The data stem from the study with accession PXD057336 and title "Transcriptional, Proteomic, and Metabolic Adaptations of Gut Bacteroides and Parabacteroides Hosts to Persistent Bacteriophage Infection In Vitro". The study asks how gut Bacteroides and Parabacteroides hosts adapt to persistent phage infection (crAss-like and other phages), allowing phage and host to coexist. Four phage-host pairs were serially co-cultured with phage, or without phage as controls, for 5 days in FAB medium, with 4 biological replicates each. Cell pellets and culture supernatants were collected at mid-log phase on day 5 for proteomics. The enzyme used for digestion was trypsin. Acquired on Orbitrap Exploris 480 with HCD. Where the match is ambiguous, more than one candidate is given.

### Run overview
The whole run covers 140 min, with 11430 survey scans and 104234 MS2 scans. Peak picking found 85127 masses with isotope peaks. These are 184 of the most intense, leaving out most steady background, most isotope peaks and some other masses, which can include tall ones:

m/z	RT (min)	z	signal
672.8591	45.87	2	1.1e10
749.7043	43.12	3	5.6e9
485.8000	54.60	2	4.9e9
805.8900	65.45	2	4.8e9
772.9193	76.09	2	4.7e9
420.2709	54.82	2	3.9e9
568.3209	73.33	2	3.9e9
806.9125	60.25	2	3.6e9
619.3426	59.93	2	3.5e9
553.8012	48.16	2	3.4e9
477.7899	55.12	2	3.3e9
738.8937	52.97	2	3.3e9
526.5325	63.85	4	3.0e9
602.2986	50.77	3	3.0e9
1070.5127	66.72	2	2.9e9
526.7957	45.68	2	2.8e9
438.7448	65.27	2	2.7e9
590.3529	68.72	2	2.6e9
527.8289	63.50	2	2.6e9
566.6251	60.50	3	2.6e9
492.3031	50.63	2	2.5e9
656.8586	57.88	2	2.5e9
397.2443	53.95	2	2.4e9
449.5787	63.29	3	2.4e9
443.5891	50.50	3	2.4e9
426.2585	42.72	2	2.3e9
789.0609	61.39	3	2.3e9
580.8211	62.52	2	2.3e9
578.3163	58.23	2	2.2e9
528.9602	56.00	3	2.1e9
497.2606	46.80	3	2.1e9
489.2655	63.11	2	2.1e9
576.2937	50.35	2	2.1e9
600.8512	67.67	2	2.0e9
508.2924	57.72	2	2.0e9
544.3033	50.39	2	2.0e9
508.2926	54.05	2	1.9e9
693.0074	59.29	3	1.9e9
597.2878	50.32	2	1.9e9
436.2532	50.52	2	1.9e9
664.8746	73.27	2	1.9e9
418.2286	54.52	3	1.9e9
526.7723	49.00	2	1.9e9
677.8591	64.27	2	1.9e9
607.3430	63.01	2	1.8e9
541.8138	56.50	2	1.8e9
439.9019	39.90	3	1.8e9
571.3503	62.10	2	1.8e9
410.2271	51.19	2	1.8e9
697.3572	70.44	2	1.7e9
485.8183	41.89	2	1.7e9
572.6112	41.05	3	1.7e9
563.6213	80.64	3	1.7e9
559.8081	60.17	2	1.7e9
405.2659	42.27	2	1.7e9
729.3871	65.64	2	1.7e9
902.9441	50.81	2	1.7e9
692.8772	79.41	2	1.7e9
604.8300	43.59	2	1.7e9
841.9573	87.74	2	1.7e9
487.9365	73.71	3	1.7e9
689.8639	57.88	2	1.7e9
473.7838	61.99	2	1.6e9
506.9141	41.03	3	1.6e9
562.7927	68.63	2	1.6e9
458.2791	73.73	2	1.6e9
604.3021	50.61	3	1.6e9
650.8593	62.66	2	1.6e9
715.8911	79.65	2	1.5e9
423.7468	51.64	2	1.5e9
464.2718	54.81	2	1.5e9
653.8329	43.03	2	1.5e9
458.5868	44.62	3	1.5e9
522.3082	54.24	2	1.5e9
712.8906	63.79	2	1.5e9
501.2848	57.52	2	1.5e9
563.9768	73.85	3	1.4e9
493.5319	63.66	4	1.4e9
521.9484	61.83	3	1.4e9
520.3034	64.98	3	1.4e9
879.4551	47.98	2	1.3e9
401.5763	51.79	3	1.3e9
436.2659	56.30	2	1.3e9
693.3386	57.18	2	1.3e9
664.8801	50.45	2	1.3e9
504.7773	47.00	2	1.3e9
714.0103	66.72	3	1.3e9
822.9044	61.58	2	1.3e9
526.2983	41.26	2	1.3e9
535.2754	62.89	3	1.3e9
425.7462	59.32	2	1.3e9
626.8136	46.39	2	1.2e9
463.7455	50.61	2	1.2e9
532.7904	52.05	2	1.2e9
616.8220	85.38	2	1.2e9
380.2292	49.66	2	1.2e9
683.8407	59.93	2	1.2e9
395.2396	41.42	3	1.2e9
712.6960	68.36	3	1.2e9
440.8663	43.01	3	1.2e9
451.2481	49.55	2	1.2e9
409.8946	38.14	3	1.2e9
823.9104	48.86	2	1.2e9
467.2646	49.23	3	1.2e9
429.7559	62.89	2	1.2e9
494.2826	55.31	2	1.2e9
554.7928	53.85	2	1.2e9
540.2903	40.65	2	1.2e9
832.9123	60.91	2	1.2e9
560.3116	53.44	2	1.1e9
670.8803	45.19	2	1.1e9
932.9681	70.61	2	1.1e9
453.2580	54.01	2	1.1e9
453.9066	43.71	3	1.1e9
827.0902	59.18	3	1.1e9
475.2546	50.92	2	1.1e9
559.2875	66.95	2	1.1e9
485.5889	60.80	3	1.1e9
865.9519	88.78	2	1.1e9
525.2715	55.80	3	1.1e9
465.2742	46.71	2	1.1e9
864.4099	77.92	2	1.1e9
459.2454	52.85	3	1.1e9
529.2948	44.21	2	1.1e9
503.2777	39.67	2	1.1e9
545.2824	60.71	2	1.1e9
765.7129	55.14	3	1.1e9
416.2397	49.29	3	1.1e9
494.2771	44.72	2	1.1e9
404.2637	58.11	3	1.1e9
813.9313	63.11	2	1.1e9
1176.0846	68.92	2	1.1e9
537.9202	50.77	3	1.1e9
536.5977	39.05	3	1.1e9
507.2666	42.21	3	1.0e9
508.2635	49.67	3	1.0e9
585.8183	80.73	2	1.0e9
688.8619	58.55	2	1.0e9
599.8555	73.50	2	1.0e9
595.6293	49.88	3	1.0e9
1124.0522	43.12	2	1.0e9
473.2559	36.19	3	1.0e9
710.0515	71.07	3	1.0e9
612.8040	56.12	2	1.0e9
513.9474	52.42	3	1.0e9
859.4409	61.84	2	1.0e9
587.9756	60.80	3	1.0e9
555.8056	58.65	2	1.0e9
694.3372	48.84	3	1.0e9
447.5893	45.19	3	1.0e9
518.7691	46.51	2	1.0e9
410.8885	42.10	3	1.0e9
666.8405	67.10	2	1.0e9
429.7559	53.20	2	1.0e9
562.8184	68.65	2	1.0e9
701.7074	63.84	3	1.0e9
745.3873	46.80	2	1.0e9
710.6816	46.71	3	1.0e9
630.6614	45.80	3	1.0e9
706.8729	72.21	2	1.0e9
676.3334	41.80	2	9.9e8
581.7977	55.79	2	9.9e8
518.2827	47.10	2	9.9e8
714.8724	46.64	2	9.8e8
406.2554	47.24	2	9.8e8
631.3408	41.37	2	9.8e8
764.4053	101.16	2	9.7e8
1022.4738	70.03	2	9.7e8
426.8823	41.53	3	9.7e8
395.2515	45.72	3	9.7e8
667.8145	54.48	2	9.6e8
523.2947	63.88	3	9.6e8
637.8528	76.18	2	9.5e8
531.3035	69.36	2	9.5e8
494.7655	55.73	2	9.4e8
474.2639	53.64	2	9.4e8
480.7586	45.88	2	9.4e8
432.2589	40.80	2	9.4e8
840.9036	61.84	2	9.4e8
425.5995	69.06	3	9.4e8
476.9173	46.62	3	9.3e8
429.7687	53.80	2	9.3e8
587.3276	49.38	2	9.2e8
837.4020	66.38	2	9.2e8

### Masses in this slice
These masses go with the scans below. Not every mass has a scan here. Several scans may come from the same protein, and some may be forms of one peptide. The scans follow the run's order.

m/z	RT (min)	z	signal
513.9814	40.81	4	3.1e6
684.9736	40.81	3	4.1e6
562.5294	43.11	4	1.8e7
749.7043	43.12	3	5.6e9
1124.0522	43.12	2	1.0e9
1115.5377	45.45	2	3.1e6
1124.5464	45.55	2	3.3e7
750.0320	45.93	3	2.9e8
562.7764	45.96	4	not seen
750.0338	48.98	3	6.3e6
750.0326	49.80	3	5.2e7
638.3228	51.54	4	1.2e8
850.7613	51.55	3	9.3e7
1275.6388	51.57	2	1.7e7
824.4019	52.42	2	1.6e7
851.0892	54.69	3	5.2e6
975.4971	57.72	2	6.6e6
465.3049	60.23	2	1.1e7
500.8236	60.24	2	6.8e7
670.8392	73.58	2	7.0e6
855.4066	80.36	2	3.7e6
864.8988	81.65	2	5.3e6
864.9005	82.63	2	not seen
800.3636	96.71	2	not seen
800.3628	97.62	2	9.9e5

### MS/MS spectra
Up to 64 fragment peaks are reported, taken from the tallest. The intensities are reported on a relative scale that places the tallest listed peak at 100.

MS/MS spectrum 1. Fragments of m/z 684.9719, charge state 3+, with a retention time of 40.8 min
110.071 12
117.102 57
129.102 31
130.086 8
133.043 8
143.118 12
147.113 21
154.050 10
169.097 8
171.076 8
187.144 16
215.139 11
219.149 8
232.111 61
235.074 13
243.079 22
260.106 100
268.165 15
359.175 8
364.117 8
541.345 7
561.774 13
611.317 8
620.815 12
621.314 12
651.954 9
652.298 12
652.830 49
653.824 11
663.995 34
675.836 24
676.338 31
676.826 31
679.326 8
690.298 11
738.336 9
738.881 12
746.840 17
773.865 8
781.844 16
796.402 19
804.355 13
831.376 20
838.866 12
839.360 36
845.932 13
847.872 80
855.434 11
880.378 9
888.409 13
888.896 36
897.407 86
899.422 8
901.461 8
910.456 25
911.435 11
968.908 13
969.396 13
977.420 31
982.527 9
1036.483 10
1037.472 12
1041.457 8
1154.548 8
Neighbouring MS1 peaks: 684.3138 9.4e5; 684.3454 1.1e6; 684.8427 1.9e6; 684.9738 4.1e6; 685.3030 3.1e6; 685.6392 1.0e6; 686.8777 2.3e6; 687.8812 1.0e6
Ions assigned: 110.07 imm H, 133.04 imm C(cam), 232.11 a2+, 260.11 b2+, 359.18 b3+, 651.95 y17+++, 690.30 y12++, 738.34 y13-NH3++, 746.84 y13++, 804.36 y14++, 838.87 y15-H2O++, 839.36 y15-NH3++, 847.87 y15++, 888.90 y16-NH3++, 897.41 y16++, 899.42 y8+, 968.91 y17-NH3++, 977.42 y17++, 1036.48 y9+
Sequence: VC(cam)VSDINNDHSKHEGLDN (0.90)
From: Cell surface protein (DWX27_23740, A0AAQ0LIL2, Bacteroides intestinalis)

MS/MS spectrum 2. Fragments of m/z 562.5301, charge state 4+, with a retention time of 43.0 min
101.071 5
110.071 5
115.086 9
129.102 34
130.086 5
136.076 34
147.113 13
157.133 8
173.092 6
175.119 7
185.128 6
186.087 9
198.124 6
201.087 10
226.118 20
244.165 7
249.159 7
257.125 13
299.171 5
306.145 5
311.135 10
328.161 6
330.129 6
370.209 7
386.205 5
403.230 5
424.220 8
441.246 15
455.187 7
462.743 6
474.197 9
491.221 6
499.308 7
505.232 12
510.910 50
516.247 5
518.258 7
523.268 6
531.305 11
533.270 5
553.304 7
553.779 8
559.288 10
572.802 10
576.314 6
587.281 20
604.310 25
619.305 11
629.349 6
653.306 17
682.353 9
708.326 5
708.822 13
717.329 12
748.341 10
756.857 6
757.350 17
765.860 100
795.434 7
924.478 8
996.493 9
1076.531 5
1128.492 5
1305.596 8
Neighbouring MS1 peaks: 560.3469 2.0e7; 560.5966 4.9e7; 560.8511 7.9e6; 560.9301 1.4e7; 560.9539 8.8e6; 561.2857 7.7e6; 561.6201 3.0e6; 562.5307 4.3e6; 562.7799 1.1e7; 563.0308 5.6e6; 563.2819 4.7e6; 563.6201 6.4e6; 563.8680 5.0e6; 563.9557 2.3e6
Ions assigned: 101.07 imm Q, 129.10 y1-H2O+, 130.09 y1-NH3+, 136.08 imm Y, 147.11 y1+, 157.13 a2+, 185.13 b2+, 186.09 internal AN, 198.12 internal PQ-CO, 226.12 internal PQ, 257.13 internal QQ, 299.17 b3+, 306.15 internal AAY, 328.16 internal ANAA, 370.21 b4+, 386.21 y3-NH3+, 403.23 y3+, 424.22 b5-NH3+, 441.25 b5+, 455.19 internal PQND, 510.91 y13+++, 518.26 y4+, 576.31 a6+, 587.28 b6-NH3+, 604.31 b6+, 619.31 y5+, 653.31 y11++, 708.33 y12-H2O++, 708.82 y12-NH3++, 717.33 y12++, 756.86 y13-H2O++, 757.35 y13-NH3++, 765.86 y13++, 1076.53 y9+, 1305.60 y11+
Sequence: LANAAYIPQNDNTNKTDQQK (0.99)
From: Cell surface protein (DWX27_23740, A0AAQ0LIL2, Bacteroides intestinalis)

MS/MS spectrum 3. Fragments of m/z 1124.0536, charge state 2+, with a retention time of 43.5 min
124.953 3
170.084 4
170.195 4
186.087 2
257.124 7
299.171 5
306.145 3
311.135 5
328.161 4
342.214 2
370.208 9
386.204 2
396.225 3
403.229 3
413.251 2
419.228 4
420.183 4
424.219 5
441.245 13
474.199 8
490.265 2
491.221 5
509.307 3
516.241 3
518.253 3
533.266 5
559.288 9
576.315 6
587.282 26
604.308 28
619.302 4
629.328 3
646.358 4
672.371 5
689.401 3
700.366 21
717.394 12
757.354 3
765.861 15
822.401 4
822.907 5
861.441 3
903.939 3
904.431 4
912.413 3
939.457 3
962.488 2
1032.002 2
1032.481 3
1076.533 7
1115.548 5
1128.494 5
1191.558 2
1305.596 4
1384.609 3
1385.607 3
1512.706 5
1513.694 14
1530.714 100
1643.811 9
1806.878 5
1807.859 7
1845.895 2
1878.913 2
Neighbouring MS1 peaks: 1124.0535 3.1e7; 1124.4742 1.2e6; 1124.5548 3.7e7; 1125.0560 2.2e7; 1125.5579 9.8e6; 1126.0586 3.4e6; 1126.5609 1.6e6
Same neutral mass as scan 2, in a different charge state and at about the same time. Recurring here: that scan's b5+, b6+, y3+, y4+, y5+, y9+, y11+ and y13++.
Ions assigned: 186.09 internal AN, 257.12 internal QQ, 299.17 b3+, 306.15 internal AAY, 328.16 internal ANAA, 342.21 a4+, 370.21 b4+, 386.20 y3-NH3+, 403.23 y3+, 413.25 a5+, 419.23 internal AAYI, 424.22 b5-NH3+, 441.25 b5+, 518.25 y4+, 576.32 a6+, 587.28 b6-NH3+, 604.31 b6+, 619.30 y5+, 689.40 a7+, 700.37 b7-NH3+, 717.39 b7+, 757.35 y13-NH3++, 765.86 y13++, 822.40 y14++, 822.91 y14++ isotope, 861.44 y7+, 903.94 y15++, 939.46 y16++, 962.49 y8+, 1076.53 y9+, 1115.55 prec-NH3++, 1191.56 y10+, 1305.60 y11+, 1512.71 y13-H2O+, 1513.69 y13-NH3+, 1530.71 y13+
Sequence: LANAAYIPQNDNTNKTDQQK (0.99)
From: Cell surface protein (DWX27_23740, A0AAQ0LIL2, Bacteroides intestinalis)

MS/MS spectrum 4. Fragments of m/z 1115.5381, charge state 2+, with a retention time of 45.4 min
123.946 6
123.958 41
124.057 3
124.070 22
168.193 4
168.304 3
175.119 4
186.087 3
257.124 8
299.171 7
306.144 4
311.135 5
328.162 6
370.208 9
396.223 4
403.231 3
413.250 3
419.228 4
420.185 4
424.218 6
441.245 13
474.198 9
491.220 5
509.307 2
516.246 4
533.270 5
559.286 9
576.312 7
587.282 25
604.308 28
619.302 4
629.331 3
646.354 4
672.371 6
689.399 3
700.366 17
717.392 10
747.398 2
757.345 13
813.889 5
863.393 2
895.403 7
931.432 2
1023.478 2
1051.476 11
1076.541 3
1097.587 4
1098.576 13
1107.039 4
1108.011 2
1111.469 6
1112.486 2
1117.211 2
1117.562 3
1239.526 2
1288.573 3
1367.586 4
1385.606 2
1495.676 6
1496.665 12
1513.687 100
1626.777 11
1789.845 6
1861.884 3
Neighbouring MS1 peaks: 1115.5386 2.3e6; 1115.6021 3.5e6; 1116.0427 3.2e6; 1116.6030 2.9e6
Ions assigned: 186.09 internal AN, 257.12 internal QQ, 299.17 b3+, 306.14 internal AAY, 328.16 internal ANAA, 370.21 b4+, 403.23 y3+, 413.25 a5+, 419.23 internal AAYI, 420.19 internal NAAY, 424.22 b5-NH3+, 441.25 b5+, 576.31 a6+, 587.28 b6-NH3+, 604.31 b6+, 619.30 y5+, 689.40 a7+, 700.37 b7-NH3+, 717.39 b7+, 747.40 y6+, 757.35 y13++, 813.89 y14++, 1023.48 y18++, 1076.54 y9+, 1288.57 y11+, 1495.68 y13-H2O+, 1496.67 y13-NH3+, 1513.69 y13+, 1626.78 y14+, 1789.85 y15+
Sequence: LANAAYIPQN(-nh3)DNTNKTDQQK (0.50); LANAAYIPQ(-nh3)NDNTNKTDQQK (0.15); LANAAYIPQNDN(-nh3)TNKTDQQK (0.05); LANAAYIPQNDNTN(-nh3)KTDQQK (0.05)
From: Cell surface protein (DWX27_23740, A0AAQ0LIL2, Bacteroides intestinalis), if the peptide is right

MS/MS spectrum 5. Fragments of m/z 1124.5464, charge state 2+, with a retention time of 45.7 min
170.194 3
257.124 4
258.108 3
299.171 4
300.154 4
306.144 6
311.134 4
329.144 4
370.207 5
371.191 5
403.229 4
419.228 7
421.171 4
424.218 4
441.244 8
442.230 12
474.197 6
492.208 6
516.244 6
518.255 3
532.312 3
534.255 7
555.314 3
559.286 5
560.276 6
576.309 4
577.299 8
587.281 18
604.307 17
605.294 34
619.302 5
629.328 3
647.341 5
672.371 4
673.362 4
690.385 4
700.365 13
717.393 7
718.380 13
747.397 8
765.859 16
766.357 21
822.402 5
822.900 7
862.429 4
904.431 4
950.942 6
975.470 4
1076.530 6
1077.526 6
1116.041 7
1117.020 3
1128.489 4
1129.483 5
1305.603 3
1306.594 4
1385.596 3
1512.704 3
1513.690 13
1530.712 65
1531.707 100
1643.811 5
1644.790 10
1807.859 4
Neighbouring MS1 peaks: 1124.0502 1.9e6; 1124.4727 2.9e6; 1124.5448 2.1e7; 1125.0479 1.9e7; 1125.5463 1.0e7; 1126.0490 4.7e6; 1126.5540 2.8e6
Against scan 3, the neutral mass is about 0.99 Da heavier. Shared peaks include scan 3's b3+, b4+, b5+, b6+, b7+, y3+, y4+ and y5+. Shifted by that mass, divided by the ion's charge: scan 3's y7+ to 862.43, y9+ to 1077.53, y11+ to 1306.59, y13+ to 1531.71, y13++ to 766.36.
Ions assigned: 257.12 internal QQ, 299.17 b3+, 306.14 internal AAY, 370.21 b4+, 403.23 y3+, 419.23 internal AAYI, 424.22 b5-NH3+, 441.24 b5+, 518.26 y4+, 587.28 b6-NH3+, 604.31 b6+, 619.30 y5+, 700.37 b7-NH3+, 717.39 b7+, 747.40 y6+, 766.36 y13++, 822.90 y14++, 862.43 y7+, 904.43 y15++, 975.47 y17++, 1077.53 y9+, 1116.04 prec-NH3++, 1306.59 y11+, 1513.69 y13-H2O+, 1531.71 y13+, 1644.79 y14+, 1807.86 y15+
Sequence: LANAAYIPQNDNTN(deam)KTDQQK (0.80)
From: Cell surface protein (DWX27_23740, A0AAQ0LIL2, Bacteroides intestinalis), if the peptide is right

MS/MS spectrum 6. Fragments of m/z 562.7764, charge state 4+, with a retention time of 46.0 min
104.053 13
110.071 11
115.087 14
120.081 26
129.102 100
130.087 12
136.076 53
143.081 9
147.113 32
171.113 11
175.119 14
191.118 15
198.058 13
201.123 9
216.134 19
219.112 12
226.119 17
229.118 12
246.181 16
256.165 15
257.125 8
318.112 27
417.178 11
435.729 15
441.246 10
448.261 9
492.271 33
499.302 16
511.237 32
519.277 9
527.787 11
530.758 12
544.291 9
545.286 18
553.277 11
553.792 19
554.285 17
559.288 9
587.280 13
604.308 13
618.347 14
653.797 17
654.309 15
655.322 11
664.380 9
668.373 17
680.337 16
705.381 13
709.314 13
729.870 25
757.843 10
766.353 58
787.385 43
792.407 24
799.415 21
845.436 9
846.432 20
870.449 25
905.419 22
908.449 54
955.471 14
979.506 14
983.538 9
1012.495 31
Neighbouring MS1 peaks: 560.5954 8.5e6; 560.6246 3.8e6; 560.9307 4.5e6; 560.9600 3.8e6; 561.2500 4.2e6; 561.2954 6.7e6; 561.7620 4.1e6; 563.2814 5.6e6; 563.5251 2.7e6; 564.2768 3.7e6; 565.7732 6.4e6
Ions assigned: 129.10 y1-H2O+, 130.09 y1-NH3+, 136.08 imm Y, 147.11 y1+, 257.13 internal ANA, 441.25 b5+, 511.24 y13+++, 587.28 b6-NH3+, 604.31 b6+, 653.80 y11++, 709.31 y12-NH3++, 757.84 y13-NH3++, 766.35 y13++
Sequence: LANAAYIPQN(deam)DNTNKTDQQK (0.25); LANAAYIPQNDN(deam)TNKTDQQK (0.25); LANAAYIPQNDNTN(deam)KTDQQK (0.20)
From: Cell surface protein (DWX27_23740, A0AAQ0LIL2, Bacteroides intestinalis), if the peptide is right

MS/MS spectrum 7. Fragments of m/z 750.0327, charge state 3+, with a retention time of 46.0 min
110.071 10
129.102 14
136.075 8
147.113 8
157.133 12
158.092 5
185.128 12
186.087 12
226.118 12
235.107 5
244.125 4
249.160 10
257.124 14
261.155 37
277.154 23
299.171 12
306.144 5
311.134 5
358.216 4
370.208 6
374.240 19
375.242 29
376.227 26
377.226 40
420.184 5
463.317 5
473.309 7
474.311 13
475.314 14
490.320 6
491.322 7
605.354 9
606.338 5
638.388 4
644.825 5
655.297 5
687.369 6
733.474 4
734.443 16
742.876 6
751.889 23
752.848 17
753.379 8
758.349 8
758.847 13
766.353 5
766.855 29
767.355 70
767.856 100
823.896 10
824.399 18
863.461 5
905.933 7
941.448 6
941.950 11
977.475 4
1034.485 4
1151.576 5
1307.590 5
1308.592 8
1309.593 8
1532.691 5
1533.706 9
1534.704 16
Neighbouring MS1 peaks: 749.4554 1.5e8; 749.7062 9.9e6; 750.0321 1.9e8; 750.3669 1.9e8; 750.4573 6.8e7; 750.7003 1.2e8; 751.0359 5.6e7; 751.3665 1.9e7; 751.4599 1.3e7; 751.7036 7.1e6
Ions assigned: 129.10 y1-H2O+, 136.08 imm Y, 147.11 y1+, 157.13 a2+, 185.13 b2+, 299.17 b3+, 370.21 b4+, 766.35 y13++
Sequence: LANAAYIPQN(deam)DNTNKTDQQK (0.15); LANAAYIPQNDNTN(deam)KTDQQK (0.15); LANAAYIPQNDN(deam)TNKTDQQK (0.15)
From: Cell surface protein (DWX27_23740, A0AAQ0LIL2, Bacteroides intestinalis), if the peptide is right

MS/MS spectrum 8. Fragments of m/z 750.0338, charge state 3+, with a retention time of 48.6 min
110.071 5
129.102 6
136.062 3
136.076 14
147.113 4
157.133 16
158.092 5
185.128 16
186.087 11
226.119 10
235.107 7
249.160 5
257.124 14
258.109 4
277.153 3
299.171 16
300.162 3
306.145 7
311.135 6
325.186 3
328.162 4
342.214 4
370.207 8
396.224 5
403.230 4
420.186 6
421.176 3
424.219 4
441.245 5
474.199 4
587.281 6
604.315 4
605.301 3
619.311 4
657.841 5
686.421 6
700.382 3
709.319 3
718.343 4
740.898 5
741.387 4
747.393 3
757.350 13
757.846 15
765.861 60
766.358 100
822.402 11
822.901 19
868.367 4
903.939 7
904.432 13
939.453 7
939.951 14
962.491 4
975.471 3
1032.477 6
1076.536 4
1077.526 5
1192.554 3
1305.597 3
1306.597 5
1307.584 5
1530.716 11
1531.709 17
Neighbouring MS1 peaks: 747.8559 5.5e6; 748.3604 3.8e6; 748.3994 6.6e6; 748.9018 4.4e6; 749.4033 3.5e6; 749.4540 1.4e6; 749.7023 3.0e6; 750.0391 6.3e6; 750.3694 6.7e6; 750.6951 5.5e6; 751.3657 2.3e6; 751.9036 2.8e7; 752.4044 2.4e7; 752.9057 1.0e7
Against scan 3, this peptide measures about 0.99 Da heavier. Shared peaks include that scan's b3+, b4+, b5+, b6+, y3+, y5+ and y8+. Shifted by that mass, divided by the ion's charge: scan 3's y9+ to 1077.53, y10+ to 1192.55, y11+ to 1306.60, y13+ to 1531.71, y13++ to 766.36.
Ions assigned: 129.10 y1-H2O+, 136.08 imm Y, 147.11 y1+, 157.13 a2+, 158.09 internal AN-CO, 185.13 b2+, 186.09 internal AN, 226.12 internal PQ, 235.11 internal AY, 257.12 internal QQ, 299.17 b3+, 306.15 internal AAY, 328.16 internal ANAA, 342.21 a4+, 370.21 b4+, 403.23 y3+, 424.22 b5-NH3+, 441.25 b5+, 587.28 b6-NH3+, 604.32 b6+, 619.31 y5+, 700.38 b7-NH3+, 709.32 y12-NH3++, 747.39 y6+, 757.35 y13-H2O++, 757.85 y13-NH3++, 766.36 y13++, 822.90 y14++, 904.43 y15++, 939.95 y16++, 962.49 y8+, 975.47 y17++, 1032.48 y18++, 1077.53 y9+, 1192.55 y10+, 1306.60 y11+, 1531.71 y13+
Sequence: LANAAYIPQNDN(deam)TNKTDQQK (0.90)
From: Cell surface protein (DWX27_23740, A0AAQ0LIL2, Bacteroides intestinalis)

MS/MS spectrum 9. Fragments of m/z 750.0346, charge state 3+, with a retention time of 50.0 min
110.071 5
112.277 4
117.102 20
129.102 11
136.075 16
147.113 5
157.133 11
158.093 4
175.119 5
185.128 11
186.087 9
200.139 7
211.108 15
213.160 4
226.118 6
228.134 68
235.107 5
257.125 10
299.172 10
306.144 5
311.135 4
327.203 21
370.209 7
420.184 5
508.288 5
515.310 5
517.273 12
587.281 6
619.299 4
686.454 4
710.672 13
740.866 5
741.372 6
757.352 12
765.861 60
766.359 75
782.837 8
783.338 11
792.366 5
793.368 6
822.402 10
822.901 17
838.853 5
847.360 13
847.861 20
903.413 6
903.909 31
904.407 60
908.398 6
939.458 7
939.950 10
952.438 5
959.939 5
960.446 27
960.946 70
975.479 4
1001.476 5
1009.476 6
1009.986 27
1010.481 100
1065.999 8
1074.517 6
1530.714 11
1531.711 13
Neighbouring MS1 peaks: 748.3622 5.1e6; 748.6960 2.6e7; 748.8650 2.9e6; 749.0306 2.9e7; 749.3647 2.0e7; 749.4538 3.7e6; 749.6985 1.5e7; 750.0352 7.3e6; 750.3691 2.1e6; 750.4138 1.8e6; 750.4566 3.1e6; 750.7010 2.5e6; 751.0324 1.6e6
Ions assigned: 129.10 y1-H2O+, 136.08 imm Y, 147.11 y1+, 157.13 a2+, 185.13 b2+, 257.13 internal ANA, 299.17 b3+, 306.14 internal AAY, 370.21 b4+, 587.28 b6-NH3+, 619.30 y5+, 757.35 y13-H2O++, 766.36 y13++, 822.90 y14++, 939.95 y16++, 975.48 y17++, 1531.71 y13+
Sequence: LANAAYIPQN(deam)DNTNKTDQQK (0.25); LANAAYIPQNDN(deam)TNKTDQQK (0.20); LANAAYIPQNDNTN(deam)KTDQQK (0.20); LANAAYIPQNDNTNKTDQQK via the M+1 peak (0.10)
From: Cell surface protein (DWX27_23740, A0AAQ0LIL2, Bacteroides intestinalis), if the peptide is right

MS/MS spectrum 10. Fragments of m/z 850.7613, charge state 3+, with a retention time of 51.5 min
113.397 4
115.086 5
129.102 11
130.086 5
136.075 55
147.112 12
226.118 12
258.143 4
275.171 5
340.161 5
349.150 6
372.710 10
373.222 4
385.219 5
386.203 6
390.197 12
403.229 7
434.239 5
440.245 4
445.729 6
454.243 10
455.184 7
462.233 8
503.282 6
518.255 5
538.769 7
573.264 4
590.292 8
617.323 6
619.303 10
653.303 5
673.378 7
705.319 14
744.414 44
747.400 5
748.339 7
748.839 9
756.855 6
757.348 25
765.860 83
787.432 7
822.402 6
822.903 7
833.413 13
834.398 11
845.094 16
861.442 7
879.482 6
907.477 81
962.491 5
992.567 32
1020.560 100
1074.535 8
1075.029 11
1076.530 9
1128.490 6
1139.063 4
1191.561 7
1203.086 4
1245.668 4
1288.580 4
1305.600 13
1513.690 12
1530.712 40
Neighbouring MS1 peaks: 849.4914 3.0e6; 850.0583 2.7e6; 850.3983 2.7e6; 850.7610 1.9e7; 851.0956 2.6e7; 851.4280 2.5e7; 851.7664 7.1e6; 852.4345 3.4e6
Compared with scan 3, the neutral mass is about 303.17 Da heavier. Recurring here: scan 3's y7+, y8+, y9+, y10+, y11+, y13+, y13++ and y14++. Moved by the same mass: that scan's b4+ to 673.38 (b6+ here), b5+ to 744.41 (b7+ here), b6+ to 907.48 (b8+ here), b7+ to 1020.56 (b9+ here).
Ions assigned: 129.10 y1-H2O+, 130.09 y1-NH3+, 136.08 imm Y, 147.11 y1+, 226.12 internal PQ, 258.14 y2-NH3+, 275.17 y2+, 340.16 internal PQN, 372.71 b7++, 385.22 y3-H2O+, 386.20 y3-NH3+, 403.23 y3+, 445.73 b8-NH3++, 454.24 b8++, 455.18 internal PQND, 518.26 y4+, 538.77 y9++, 619.30 y5+, 653.30 y11++, 673.38 b6+, 744.41 b7+, 747.40 y6+, 756.86 y13-H2O++, 757.35 y13-NH3++, 765.86 y13++, 822.40 y14++, 822.90 y14++ isotope, 861.44 y7+, 879.48 a8+, 907.48 b8+, 962.49 y8+, 992.57 a9+, 1020.56 b9+, 1076.53 y9+, 1191.56 y10+, 1245.67 b11+, 1288.58 y11-NH3+, 1305.60 y11+, 1513.69 y13-NH3+, 1530.71 y13+
Sequence: FRLANAAYIPQNDNTNKTDQQK (0.99)
From: Cell surface protein (DWX27_23740, A0AAQ0LIL2, Bacteroides intestinalis)

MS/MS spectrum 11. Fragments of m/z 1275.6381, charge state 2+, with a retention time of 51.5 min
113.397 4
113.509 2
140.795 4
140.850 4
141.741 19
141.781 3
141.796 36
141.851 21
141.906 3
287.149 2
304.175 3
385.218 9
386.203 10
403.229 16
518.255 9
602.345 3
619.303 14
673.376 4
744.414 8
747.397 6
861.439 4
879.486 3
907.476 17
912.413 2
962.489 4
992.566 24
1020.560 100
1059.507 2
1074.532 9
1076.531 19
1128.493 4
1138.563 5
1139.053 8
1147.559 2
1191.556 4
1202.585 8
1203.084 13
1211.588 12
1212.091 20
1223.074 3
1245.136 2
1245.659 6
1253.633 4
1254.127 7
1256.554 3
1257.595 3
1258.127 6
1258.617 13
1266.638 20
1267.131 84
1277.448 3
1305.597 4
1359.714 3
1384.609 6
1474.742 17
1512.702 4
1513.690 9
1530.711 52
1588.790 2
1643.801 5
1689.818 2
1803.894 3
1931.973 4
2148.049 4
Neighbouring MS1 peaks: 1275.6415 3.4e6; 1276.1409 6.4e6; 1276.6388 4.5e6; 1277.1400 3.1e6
Same neutral mass as scan 10, at another charge and at about the same time. The peaks in common include scan 10's y5+, y6+, y7+, y8+, y9+, y10+, y11+ and y13+.
Ions assigned: 287.15 b2-NH3+, 304.18 b2+, 385.22 y3-H2O+, 386.20 y3-NH3+, 403.23 y3+, 518.26 y4+, 602.35 b5+, 619.30 y5+, 673.38 b6+, 744.41 b7+, 747.40 y6+, 861.44 y7+, 879.49 a8+, 907.48 b8+, 962.49 y8+, 992.57 a9+, 1020.56 b9+, 1059.51 y9-NH3+, 1074.53 b19++, 1076.53 y9+, 1138.56 b20++, 1191.56 y10+, 1202.59 b21++, 1203.08 b21++ isotope, 1266.64 prec-H2O++, 1267.13 prec-NH3++, 1305.60 y11+, 1359.71 b12+, 1474.74 b13+, 1512.70 y13-H2O+, 1513.69 y13-NH3+, 1530.71 y13+, 1588.79 b14+, 1643.80 y14+, 1689.82 b15+, 1931.97 b17+, 2148.05 b19+
Sequence: FRLANAAYIPQNDNTNKTDQQK (0.99)
From: Cell surface protein (DWX27_23740, A0AAQ0LIL2, Bacteroides intestinalis)

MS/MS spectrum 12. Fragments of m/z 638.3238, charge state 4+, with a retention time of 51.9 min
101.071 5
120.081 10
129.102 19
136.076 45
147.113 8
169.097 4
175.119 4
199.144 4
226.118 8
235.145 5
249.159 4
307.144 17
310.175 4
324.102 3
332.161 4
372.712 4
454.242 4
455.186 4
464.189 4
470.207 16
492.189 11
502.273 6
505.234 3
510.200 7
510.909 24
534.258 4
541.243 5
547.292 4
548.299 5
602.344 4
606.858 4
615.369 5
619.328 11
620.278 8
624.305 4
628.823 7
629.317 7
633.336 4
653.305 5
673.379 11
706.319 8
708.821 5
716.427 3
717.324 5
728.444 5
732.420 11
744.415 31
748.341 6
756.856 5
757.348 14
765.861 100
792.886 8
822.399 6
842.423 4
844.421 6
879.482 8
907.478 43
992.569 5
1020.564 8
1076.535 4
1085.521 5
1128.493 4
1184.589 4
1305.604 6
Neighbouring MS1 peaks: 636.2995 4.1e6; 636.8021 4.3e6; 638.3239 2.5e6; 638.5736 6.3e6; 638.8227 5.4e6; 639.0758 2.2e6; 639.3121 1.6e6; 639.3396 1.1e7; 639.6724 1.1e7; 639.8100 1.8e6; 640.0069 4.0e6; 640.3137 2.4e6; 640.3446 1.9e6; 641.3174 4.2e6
The same neutral mass as scan 10, at another charge and at about the same time. Shared peaks include that scan's b8++, b9+, y1+, y9+, y11+, y11++, y13++ and y14++.
Ions assigned: 101.07 imm Q, 120.08 imm F, 129.10 y1-H2O+, 136.08 imm Y, 147.11 y1+, 226.12 internal PQ, 372.71 b7++, 454.24 b8++, 455.19 internal PQND, 502.27 b9-NH3++, 510.91 y13+++, 534.26 y19++++, 602.34 b5+, 653.31 y11++, 673.38 b6+, 708.82 y12-NH3++, 744.42 b7+, 756.86 y13-H2O++, 757.35 y13-NH3++, 765.86 y13++, 822.40 y14++, 844.42 y7-NH3+, 879.48 a8+, 907.48 b8+, 992.57 a9+, 1020.56 b9+, 1076.54 y9+, 1305.60 y11+
Sequence: FRLANAAYIPQNDNTNKTDQQK (0.90)
From: Cell surface protein (DWX27_23740, A0AAQ0LIL2, Bacteroides intestinalis)

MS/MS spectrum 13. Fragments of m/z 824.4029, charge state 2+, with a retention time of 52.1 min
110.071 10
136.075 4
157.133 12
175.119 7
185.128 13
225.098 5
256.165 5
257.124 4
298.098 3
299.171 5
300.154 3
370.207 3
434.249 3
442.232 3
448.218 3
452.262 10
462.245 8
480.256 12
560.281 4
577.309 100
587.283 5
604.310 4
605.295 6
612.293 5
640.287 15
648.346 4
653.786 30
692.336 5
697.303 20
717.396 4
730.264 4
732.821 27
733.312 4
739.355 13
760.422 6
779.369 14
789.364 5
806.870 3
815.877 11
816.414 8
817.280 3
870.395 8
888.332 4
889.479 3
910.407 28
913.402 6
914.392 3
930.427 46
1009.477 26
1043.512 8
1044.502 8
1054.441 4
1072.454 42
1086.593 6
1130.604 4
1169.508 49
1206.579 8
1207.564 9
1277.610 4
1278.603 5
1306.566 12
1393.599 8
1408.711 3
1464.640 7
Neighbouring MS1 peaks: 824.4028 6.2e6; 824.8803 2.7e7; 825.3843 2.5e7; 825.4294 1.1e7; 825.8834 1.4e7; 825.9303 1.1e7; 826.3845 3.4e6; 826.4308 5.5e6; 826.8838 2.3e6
Ions assigned: 136.08 imm Y, 157.13 a2+, 185.13 b2+, 300.15 b3+, 442.23 b5+, 587.28 b6-H2O+, 605.30 b6+, 815.88 prec-NH3++, 913.40 y8-NH3+, 930.43 y8+, 1043.51 y9+, 1206.58 y10+, 1277.61 y11+, 1278.60 y11+ isotope
Sequence: LAN(deam)AAYIPQNDNTNK (0.55); LANAAYIPQNDNTNK via the M+1 peak (0.05)
From: Cell surface protein (DWX27_23740, A0AAQ0LIL2, Bacteroides intestinalis), if the peptide is right

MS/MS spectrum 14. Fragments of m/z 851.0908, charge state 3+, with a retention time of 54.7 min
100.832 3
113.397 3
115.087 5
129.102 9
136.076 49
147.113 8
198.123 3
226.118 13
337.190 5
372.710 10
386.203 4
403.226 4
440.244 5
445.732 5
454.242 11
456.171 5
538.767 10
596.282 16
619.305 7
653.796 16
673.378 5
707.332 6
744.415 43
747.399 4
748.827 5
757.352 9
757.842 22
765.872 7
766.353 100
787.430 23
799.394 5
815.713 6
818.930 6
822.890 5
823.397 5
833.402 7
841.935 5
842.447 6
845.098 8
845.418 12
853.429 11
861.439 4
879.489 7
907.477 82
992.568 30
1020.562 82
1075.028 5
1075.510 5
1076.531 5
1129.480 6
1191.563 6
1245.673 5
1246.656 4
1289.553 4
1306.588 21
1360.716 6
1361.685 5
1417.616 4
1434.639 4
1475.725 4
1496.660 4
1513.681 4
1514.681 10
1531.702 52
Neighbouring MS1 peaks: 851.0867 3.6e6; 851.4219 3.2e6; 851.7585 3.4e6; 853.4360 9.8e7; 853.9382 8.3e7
Against scan 12, this peptide measures about 0.98 Da heavier. The peaks in common include that scan's b6+, b7+, b7++, b8+, b8++, b9+, y1+ and y9+. Shifted by that mass, divided by the ion's charge: scan 12's y11+ to 1306.59, y11++ to 653.80, y13++ to 766.35, y14++ to 822.89.
Ions assigned: 129.10 y1-H2O+, 136.08 imm Y, 147.11 y1+, 198.12 internal PQ-CO, 226.12 internal PQ, 337.19 b6++, 372.71 b7++, 386.20 y3-NH3+, 403.23 y3+, 445.73 b8-NH3++, 454.24 b8++, 456.17 internal PQN(deam)D, 538.77 y9++, 596.28 y10++, 619.31 y5+, 653.80 y11++, 673.38 b6+, 744.42 b7+, 747.40 y6+, 757.35 y13-H2O++, 757.84 y13-NH3++, 766.35 y13++, 822.89 y14++, 823.40 y14++ isotope, 845.42 prec-NH3+++, 861.44 y7+, 907.48 b8+, 992.57 a9+, 1020.56 b9+, 1075.03 b19++, 1076.53 y9+, 1191.56 y10+, 1245.67 b11+, 1289.55 y11-NH3+, 1306.59 y11+, 1417.62 y12-NH3+, 1434.64 y12+, 1475.73 b13+, 1513.68 y13-H2O+, 1514.68 y13-NH3+, 1531.70 y13+
Sequence: FRLANAAYIPQN(deam)DNTNKTDQQK (0.99)
From: Cell surface protein (DWX27_23740, A0AAQ0LIL2, Bacteroides intestinalis)

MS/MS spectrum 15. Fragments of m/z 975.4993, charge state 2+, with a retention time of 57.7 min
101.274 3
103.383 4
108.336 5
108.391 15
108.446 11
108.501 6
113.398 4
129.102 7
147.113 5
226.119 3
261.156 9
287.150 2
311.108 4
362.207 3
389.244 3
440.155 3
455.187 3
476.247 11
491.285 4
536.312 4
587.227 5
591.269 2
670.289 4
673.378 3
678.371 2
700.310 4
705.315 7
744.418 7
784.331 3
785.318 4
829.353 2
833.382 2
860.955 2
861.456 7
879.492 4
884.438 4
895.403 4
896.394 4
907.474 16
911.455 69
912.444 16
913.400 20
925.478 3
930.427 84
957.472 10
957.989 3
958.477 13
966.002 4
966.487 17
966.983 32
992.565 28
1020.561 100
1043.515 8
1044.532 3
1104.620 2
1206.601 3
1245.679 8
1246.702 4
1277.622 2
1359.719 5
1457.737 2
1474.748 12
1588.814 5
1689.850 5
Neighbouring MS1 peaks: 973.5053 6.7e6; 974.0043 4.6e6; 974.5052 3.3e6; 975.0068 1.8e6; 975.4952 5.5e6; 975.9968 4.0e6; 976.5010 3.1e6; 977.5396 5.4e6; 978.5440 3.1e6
Against scan 11, the neutral mass is about 600.28 Da lighter. Shared peaks include scan 11's b6+, b7+, b8+, b9+, b12+, b13+, b14+ and b15+. Moved by the same mass: scan 11's y7+ to 261.16 (y2+ here), y8+ to 362.21 (y3+ here), y9+ to 476.25 (y4+ here), y10+ to 591.27 (y5+ here), y11+ to 705.32 (y6+ here).
Ions assigned: 129.10 y1-H2O+, 147.11 y1+, 226.12 internal PQ, 261.16 y2+, 287.15 b2-NH3+, 362.21 y3+, 455.19 internal PQND, 476.25 y4+, 591.27 y5+, 673.38 b6+, 705.32 y6+, 744.42 b7+, 833.38 y7+, 879.49 a8+, 907.47 b8+, 913.40 y8-NH3+, 930.43 y8+, 966.49 prec-H2O++, 966.98 prec-NH3++, 992.57 a9+, 1020.56 b9+, 1043.52 y9+, 1245.68 b11+, 1277.62 y11+, 1359.72 b12+, 1457.74 b13-NH3+, 1474.75 b13+, 1588.81 b14+, 1689.85 b15+
Sequence: FRLANAAYIPQNDNTNK (0.99)
From: Cell surface protein (DWX27_23740, A0AAQ0LIL2, Bacteroides intestinalis)

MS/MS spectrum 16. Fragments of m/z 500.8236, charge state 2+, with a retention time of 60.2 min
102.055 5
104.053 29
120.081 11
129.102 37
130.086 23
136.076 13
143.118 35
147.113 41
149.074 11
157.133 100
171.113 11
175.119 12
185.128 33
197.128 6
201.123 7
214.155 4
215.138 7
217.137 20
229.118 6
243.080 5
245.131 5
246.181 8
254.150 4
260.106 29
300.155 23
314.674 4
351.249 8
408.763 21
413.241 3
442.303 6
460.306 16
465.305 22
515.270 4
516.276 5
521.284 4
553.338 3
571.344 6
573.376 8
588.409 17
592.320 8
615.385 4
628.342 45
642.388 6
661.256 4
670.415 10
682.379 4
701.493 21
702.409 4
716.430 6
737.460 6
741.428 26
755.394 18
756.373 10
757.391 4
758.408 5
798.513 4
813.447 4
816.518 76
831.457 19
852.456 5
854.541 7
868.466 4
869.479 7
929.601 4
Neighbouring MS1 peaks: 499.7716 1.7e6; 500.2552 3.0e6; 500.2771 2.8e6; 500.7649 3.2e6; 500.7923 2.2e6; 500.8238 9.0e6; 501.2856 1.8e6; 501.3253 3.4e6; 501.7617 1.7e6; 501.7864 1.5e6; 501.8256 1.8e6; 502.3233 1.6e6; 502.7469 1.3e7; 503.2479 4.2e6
Ions assigned: 129.10 y1-H2O+, 130.09 y1-NH3+, 147.11 y1+, 157.13 a2+, 185.13 b2+, 197.13 internal TL-H2O, 201.12 internal LD-CO, 215.14 internal TL, 229.12 internal LD, 246.18 y2+, 300.16 b3+, 351.25 y6++, 408.76 y7++, 413.24 b4+, 442.30 y4-H2O+, 465.31 y8++, 588.41 y5+, 642.39 b6+, 701.49 y6+, 737.46 b7-H2O+, 798.51 y7-H2O+, 816.52 y7+, 854.54 b8+, 929.60 y8+
Sequence: ALDLKTLVK (0.99)
From: Cell surface protein (DWX27_23740, A0AAQ0LIL2, Bacteroides intestinalis)

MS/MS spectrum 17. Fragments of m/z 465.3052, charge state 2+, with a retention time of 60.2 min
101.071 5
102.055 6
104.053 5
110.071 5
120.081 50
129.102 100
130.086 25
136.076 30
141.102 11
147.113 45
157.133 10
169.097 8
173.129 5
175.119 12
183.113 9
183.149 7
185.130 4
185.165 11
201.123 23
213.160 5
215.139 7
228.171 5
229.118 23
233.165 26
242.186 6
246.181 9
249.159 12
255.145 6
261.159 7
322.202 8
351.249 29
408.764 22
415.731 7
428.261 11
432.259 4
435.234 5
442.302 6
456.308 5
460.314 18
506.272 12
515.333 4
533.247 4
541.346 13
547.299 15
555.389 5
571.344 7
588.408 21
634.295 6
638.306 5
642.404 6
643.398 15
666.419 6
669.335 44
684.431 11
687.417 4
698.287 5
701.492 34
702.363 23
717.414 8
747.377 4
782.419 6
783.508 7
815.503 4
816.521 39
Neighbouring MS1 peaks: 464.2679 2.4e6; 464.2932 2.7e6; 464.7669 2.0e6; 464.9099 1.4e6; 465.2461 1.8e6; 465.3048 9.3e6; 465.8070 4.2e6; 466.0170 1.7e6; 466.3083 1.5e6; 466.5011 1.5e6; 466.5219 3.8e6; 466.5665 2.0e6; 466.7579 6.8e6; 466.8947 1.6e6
Compared with scan 16, this peptide measures about 71.04 Da lighter. The two peak together, so the shorter may have broken off the longer in the ion source. Recurring here: that scan's y1+, y2+, y5+, y6+, y6++, y7+ and y7++. Shifted by that mass: scan 16's b3+ to 229.12 (b2+ here), b6+ to 571.34 (b5+ here).
Ions assigned: 129.10 y1-H2O+, 130.09 y1-NH3+, 147.11 y1+, 201.12 a2+, 228.17 y2-H2O+, 229.12 b2+, 246.18 y2+, 351.25 y6++, 408.76 y7++, 442.30 y4-H2O+, 460.31 y4+, 571.34 b5+, 588.41 y5+, 666.42 b6-H2O+, 684.43 b6+, 701.49 y6+, 816.52 y7+
Sequence: LDLKTLVK (0.99)
From: Cell surface protein (DWX27_23740, A0AAQ0LIL2, Bacteroides intestinalis)

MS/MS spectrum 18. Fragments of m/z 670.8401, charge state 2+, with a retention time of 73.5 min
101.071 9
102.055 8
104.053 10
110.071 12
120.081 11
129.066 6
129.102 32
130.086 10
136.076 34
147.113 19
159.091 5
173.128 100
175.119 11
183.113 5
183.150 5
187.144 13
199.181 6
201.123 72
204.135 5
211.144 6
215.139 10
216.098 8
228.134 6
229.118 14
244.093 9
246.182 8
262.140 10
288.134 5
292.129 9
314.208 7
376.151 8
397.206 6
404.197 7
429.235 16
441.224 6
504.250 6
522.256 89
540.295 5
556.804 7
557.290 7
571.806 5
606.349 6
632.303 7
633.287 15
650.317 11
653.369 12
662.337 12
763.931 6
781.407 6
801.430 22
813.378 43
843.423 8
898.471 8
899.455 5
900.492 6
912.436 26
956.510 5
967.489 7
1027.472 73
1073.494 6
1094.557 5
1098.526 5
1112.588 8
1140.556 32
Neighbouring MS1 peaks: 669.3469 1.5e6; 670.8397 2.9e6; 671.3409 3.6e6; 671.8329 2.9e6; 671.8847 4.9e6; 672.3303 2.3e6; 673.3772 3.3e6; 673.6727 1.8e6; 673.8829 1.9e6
Ions assigned: 101.07 imm Q, 129.10 y1-H2O+, 130.09 y1-NH3+, 136.08 imm Y, 147.11 y1+, 173.13 a2+, 183.11 b2-H2O+, 201.12 b2+, 229.12 internal ID, 262.14 y2+, 292.13 internal YQ, 314.21 b3+, 376.15 internal PYD, 429.24 b4+, 504.25 y4-H2O+, 522.26 y4+, 632.30 y5-H2O+, 633.29 y5-NH3+, 650.32 y5+, 813.38 y6+, 898.47 b8-H2O+, 899.46 b8-NH3+, 1027.47 y8+, 1140.56 y9+
Sequence: SLIDVYQPYDK (0.99)
From: Cell surface protein (DWX27_23740, A0AAQ0LIL2, Bacteroides intestinalis)

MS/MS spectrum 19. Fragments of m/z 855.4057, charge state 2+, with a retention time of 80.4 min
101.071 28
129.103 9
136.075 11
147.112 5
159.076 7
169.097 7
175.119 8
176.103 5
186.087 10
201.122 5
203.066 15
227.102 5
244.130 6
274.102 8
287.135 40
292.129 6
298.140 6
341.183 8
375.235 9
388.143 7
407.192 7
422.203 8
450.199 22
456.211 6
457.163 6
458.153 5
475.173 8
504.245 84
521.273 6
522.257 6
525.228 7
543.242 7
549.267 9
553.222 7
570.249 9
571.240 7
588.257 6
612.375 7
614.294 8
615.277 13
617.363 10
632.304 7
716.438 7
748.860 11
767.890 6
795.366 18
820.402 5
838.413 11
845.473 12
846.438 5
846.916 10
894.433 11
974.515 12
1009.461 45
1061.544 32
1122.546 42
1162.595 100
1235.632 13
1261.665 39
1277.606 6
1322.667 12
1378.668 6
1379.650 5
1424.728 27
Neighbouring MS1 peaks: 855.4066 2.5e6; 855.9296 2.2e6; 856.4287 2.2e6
Ions assigned: 101.07 imm Q, 129.10 y1-H2O+, 136.08 imm Y, 147.11 y1+, 186.09 internal AN, 201.12 internal SL, 203.07 b2+, 227.10 y2-NH3+, 244.13 y2+, 274.10 b3+, 292.13 internal YQ, 388.14 b4+, 407.19 y3+, 457.16 b5-H2O+, 458.15 b5-NH3+, 475.17 b5+, 504.25 y4+, 570.25 b6-H2O+, 571.24 b6-NH3+, 588.26 b6+, 614.29 y5-H2O+, 615.28 y5-NH3+, 632.30 y5+, 795.37 y6+, 894.43 y7+, 1009.46 y8+, 1122.55 y9+, 1235.63 y10+, 1322.67 y11+
Sequence: SDANSLIDVYQPYD(-h2o)K (0.90)
From: Cell surface protein (DWX27_23740, A0AAQ0LIL2, Bacteroides intestinalis)

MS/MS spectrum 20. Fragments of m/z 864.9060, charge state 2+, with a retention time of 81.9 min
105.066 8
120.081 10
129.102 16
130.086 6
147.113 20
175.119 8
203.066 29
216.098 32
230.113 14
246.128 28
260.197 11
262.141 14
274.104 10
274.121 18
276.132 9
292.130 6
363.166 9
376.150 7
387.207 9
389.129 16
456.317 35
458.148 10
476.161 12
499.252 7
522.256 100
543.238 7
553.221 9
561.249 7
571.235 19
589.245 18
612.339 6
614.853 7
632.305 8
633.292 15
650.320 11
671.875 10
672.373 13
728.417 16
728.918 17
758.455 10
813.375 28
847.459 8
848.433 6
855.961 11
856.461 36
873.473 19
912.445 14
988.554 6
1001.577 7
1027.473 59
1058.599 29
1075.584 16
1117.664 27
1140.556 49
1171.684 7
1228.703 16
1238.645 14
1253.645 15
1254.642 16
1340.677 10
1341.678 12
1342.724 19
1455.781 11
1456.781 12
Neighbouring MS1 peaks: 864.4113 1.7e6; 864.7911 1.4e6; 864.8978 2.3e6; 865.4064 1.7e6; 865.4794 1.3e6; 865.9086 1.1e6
Relative to scan 19, the neutral mass is about 19.00 Da heavier. Shared peaks include scan 19's b2+, b3+ and y1+.
Ions assigned: 129.10 y1-H2O+, 130.09 y1-NH3+, 147.11 y1+, 203.07 b2+, 262.14 y2+, 274.10 b3+, 292.13 internal YQ, 376.15 internal PYD, 389.13 b4+, 458.15 b5-H2O+, 476.16 b5+, 522.26 y4+, 561.25 a6+, 571.24 b6-H2O+, 589.25 b6+, 632.31 y5-H2O+, 633.29 y5-NH3+, 650.32 y5+, 813.38 y6+, 912.45 y7+, 1027.47 y8+, 1140.56 y9+, 1253.65 y10+, 1254.64 y10+ isotope, 1340.68 y11+, 1341.68 y11+ isotope
Sequence: SDAN(deam)SLIDVYQPYDK (0.99)
From: Cell surface protein (DWX27_23740, A0AAQ0LIL2, Bacteroides intestinalis)

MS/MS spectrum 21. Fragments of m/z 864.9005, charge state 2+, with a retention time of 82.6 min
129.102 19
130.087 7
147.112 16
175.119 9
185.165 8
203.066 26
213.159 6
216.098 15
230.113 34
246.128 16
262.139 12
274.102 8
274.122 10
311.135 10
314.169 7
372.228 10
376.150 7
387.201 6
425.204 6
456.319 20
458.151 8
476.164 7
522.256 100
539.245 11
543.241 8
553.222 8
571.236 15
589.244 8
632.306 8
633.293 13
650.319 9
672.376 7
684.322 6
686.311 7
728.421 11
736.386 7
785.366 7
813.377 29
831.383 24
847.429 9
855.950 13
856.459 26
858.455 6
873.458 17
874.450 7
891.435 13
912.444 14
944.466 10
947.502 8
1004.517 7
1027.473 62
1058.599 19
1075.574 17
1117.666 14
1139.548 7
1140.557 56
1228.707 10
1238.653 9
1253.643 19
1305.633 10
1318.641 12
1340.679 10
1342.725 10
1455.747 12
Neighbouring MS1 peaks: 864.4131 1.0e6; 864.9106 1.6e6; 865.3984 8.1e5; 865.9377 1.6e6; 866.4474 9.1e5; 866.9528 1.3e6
Same precursor as scan 20. Shared peaks include that scan's y4+, y5+, y6+, y7+, y8+, y9+, y10+ and y11+.
Ions assigned: 129.10 y1-H2O+, 130.09 y1-NH3+, 147.11 y1+, 203.07 b2+, 262.14 y2+, 274.10 b3+, 376.15 internal PYD, 425.20 y3+, 458.15 b5-H2O+, 476.16 b5+, 522.26 y4+, 571.24 b6-H2O+, 589.24 b6+, 632.31 y5-H2O+, 633.29 y5-NH3+, 650.32 y5+, 684.32 b7-H2O+, 813.38 y6+, 912.44 y7+, 1027.47 y8+, 1140.56 y9+, 1253.64 y10+, 1340.68 y11+
Sequence: SDAN(deam)SLIDVYQPYDK (0.99)
From: Cell surface protein (DWX27_23740, A0AAQ0LIL2, Bacteroides intestinalis)

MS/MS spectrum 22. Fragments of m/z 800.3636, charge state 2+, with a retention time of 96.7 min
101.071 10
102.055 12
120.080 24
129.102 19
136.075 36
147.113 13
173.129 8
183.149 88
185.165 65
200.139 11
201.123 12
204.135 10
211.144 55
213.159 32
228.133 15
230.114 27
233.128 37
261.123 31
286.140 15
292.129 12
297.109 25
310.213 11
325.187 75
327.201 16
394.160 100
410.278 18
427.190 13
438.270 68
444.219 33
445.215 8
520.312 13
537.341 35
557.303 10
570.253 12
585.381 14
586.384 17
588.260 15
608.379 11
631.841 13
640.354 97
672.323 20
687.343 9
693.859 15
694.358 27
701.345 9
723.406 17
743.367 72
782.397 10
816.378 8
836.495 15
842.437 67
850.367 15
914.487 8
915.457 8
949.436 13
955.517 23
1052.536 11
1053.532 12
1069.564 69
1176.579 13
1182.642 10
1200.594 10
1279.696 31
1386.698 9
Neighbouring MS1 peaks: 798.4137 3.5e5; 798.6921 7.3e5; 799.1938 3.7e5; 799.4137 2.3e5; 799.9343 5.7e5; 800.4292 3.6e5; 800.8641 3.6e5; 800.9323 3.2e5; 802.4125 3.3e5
Relative to scan 19, this peptide measures about 110.08 Da lighter. The peaks in common include that scan's b6+. Shifted by that mass: that scan's y3+ to 297.11 (y2+ here), y4+ to 394.16 (y3+ here).
Ions assigned: 101.07 imm Q, 136.08 imm Y, 297.11 y2+, 394.16 y3+, 570.25 b6-H2O+, 588.26 b6+, 701.35 b7+, 816.38 b8+, 915.46 b9+
Sequence: SDANSLIDVYQPYD (0.80)
From: Cell surface protein (DWX27_23740, A0AAQ0LIL2, Bacteroides intestinalis), if the peptide is right

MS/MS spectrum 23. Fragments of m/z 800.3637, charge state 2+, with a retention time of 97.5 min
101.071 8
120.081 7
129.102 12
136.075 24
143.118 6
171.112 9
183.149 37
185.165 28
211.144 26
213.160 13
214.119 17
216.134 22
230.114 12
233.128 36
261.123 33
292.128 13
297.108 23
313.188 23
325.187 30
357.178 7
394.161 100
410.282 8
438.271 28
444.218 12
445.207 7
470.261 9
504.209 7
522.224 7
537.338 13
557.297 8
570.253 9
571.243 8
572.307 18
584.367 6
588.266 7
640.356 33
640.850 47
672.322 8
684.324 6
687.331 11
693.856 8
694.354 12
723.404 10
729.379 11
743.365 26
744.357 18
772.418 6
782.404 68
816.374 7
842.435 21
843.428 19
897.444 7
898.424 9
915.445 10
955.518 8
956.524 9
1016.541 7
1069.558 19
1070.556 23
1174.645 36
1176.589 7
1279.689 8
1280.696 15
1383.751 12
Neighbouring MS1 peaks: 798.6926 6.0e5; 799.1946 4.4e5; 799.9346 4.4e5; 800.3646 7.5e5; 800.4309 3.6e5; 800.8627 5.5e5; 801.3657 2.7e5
Relative to scan 19, the neutral mass is about 110.08 Da lighter. The peaks in common include that scan's b6+. Shifted by that mass: that scan's y3+ to 297.11 (y2+ here), y4+ to 394.16 (y3+ here), y5+ to 522.22 (y4+ here).
Ions assigned: 101.07 imm Q, 136.08 imm Y, 297.11 y2+, 394.16 y3+, 504.21 y4-H2O+, 522.22 y4+, 570.25 b6-H2O+, 571.24 b6-NH3+, 588.27 b6+, 684.32 b7-NH3+, 816.37 b8+, 897.44 b9-H2O+, 898.42 b9-NH3+, 915.45 b9+
Sequence: SDANSLIDVYQPYD (0.90)
From: Cell surface protein (DWX27_23740, A0AAQ0LIL2, Bacteroides intestinalis)

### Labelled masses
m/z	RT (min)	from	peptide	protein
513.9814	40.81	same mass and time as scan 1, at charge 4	VC(cam)VSDINNDHSKHEGLDN	Cell surface protein (A0AAQ0LIL2)
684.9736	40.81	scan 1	VC(cam)VSDINNDHSKHEGLDN	Cell surface protein (A0AAQ0LIL2)
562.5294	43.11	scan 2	LANAAYIPQNDNTNKTDQQK	Cell surface protein (A0AAQ0LIL2)
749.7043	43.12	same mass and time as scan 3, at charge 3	LANAAYIPQNDNTNKTDQQK	Cell surface protein (A0AAQ0LIL2)
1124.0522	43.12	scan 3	LANAAYIPQNDNTNKTDQQK	Cell surface protein (A0AAQ0LIL2)
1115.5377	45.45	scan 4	LANAAYIPQN(-nh3)DNTNKTDQQK (only a guess)	Cell surface protein (A0AAQ0LIL2), if the peptide is right
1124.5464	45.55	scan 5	LANAAYIPQNDNTN(deam)KTDQQK (uncertain)	Cell surface protein (A0AAQ0LIL2), if the peptide is right
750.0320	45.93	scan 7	LANAAYIPQN(deam)DNTNKTDQQK (only a guess)	Cell surface protein (A0AAQ0LIL2), if the peptide is right
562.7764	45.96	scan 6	LANAAYIPQN(deam)DNTNKTDQQK (only a guess)	Cell surface protein (A0AAQ0LIL2), if the peptide is right
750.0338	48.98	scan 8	LANAAYIPQNDN(deam)TNKTDQQK	Cell surface protein (A0AAQ0LIL2)
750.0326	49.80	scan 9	LANAAYIPQN(deam)DNTNKTDQQK (only a guess)	Cell surface protein (A0AAQ0LIL2), if the peptide is right
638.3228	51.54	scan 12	FRLANAAYIPQNDNTNKTDQQK	Cell surface protein (A0AAQ0LIL2)
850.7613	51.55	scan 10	FRLANAAYIPQNDNTNKTDQQK	Cell surface protein (A0AAQ0LIL2)
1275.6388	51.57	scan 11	FRLANAAYIPQNDNTNKTDQQK	Cell surface protein (A0AAQ0LIL2)
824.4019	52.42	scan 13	LAN(deam)AAYIPQNDNTNK (uncertain)	Cell surface protein (A0AAQ0LIL2), if the peptide is right
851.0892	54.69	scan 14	FRLANAAYIPQN(deam)DNTNKTDQQK	Cell surface protein (A0AAQ0LIL2)
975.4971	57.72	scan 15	FRLANAAYIPQNDNTNK	Cell surface protein (A0AAQ0LIL2)
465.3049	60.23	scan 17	LDLKTLVK	Cell surface protein (A0AAQ0LIL2)
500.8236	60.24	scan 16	ALDLKTLVK	Cell surface protein (A0AAQ0LIL2)
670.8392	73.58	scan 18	SLIDVYQPYDK	Cell surface protein (A0AAQ0LIL2)
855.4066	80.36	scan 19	SDANSLIDVYQPYD(-h2o)K	Cell surface protein (A0AAQ0LIL2)
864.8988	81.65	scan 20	SDAN(deam)SLIDVYQPYDK	Cell surface protein (A0AAQ0LIL2)
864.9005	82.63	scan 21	SDAN(deam)SLIDVYQPYDK	Cell surface protein (A0AAQ0LIL2)
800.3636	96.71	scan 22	SDANSLIDVYQPYD (uncertain)	Cell surface protein (A0AAQ0LIL2), if the peptide is right
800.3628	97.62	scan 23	SDANSLIDVYQPYD	Cell surface protein (A0AAQ0LIL2)

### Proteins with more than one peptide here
- Scans 1, 2, 3, 8, 10, 11, 12, 14, 15, 16, 17, 18, 19, 20, 21 and 23: 9 peptides of Cell surface protein (DWX27_23740, A0AAQ0LIL2, Bacteroides intestinalis). These scans cover residues 401-442 and 452-473 of its 1050 residues. Scans 4, 5, 6, 7, 9, 13 and 22 may belong here too.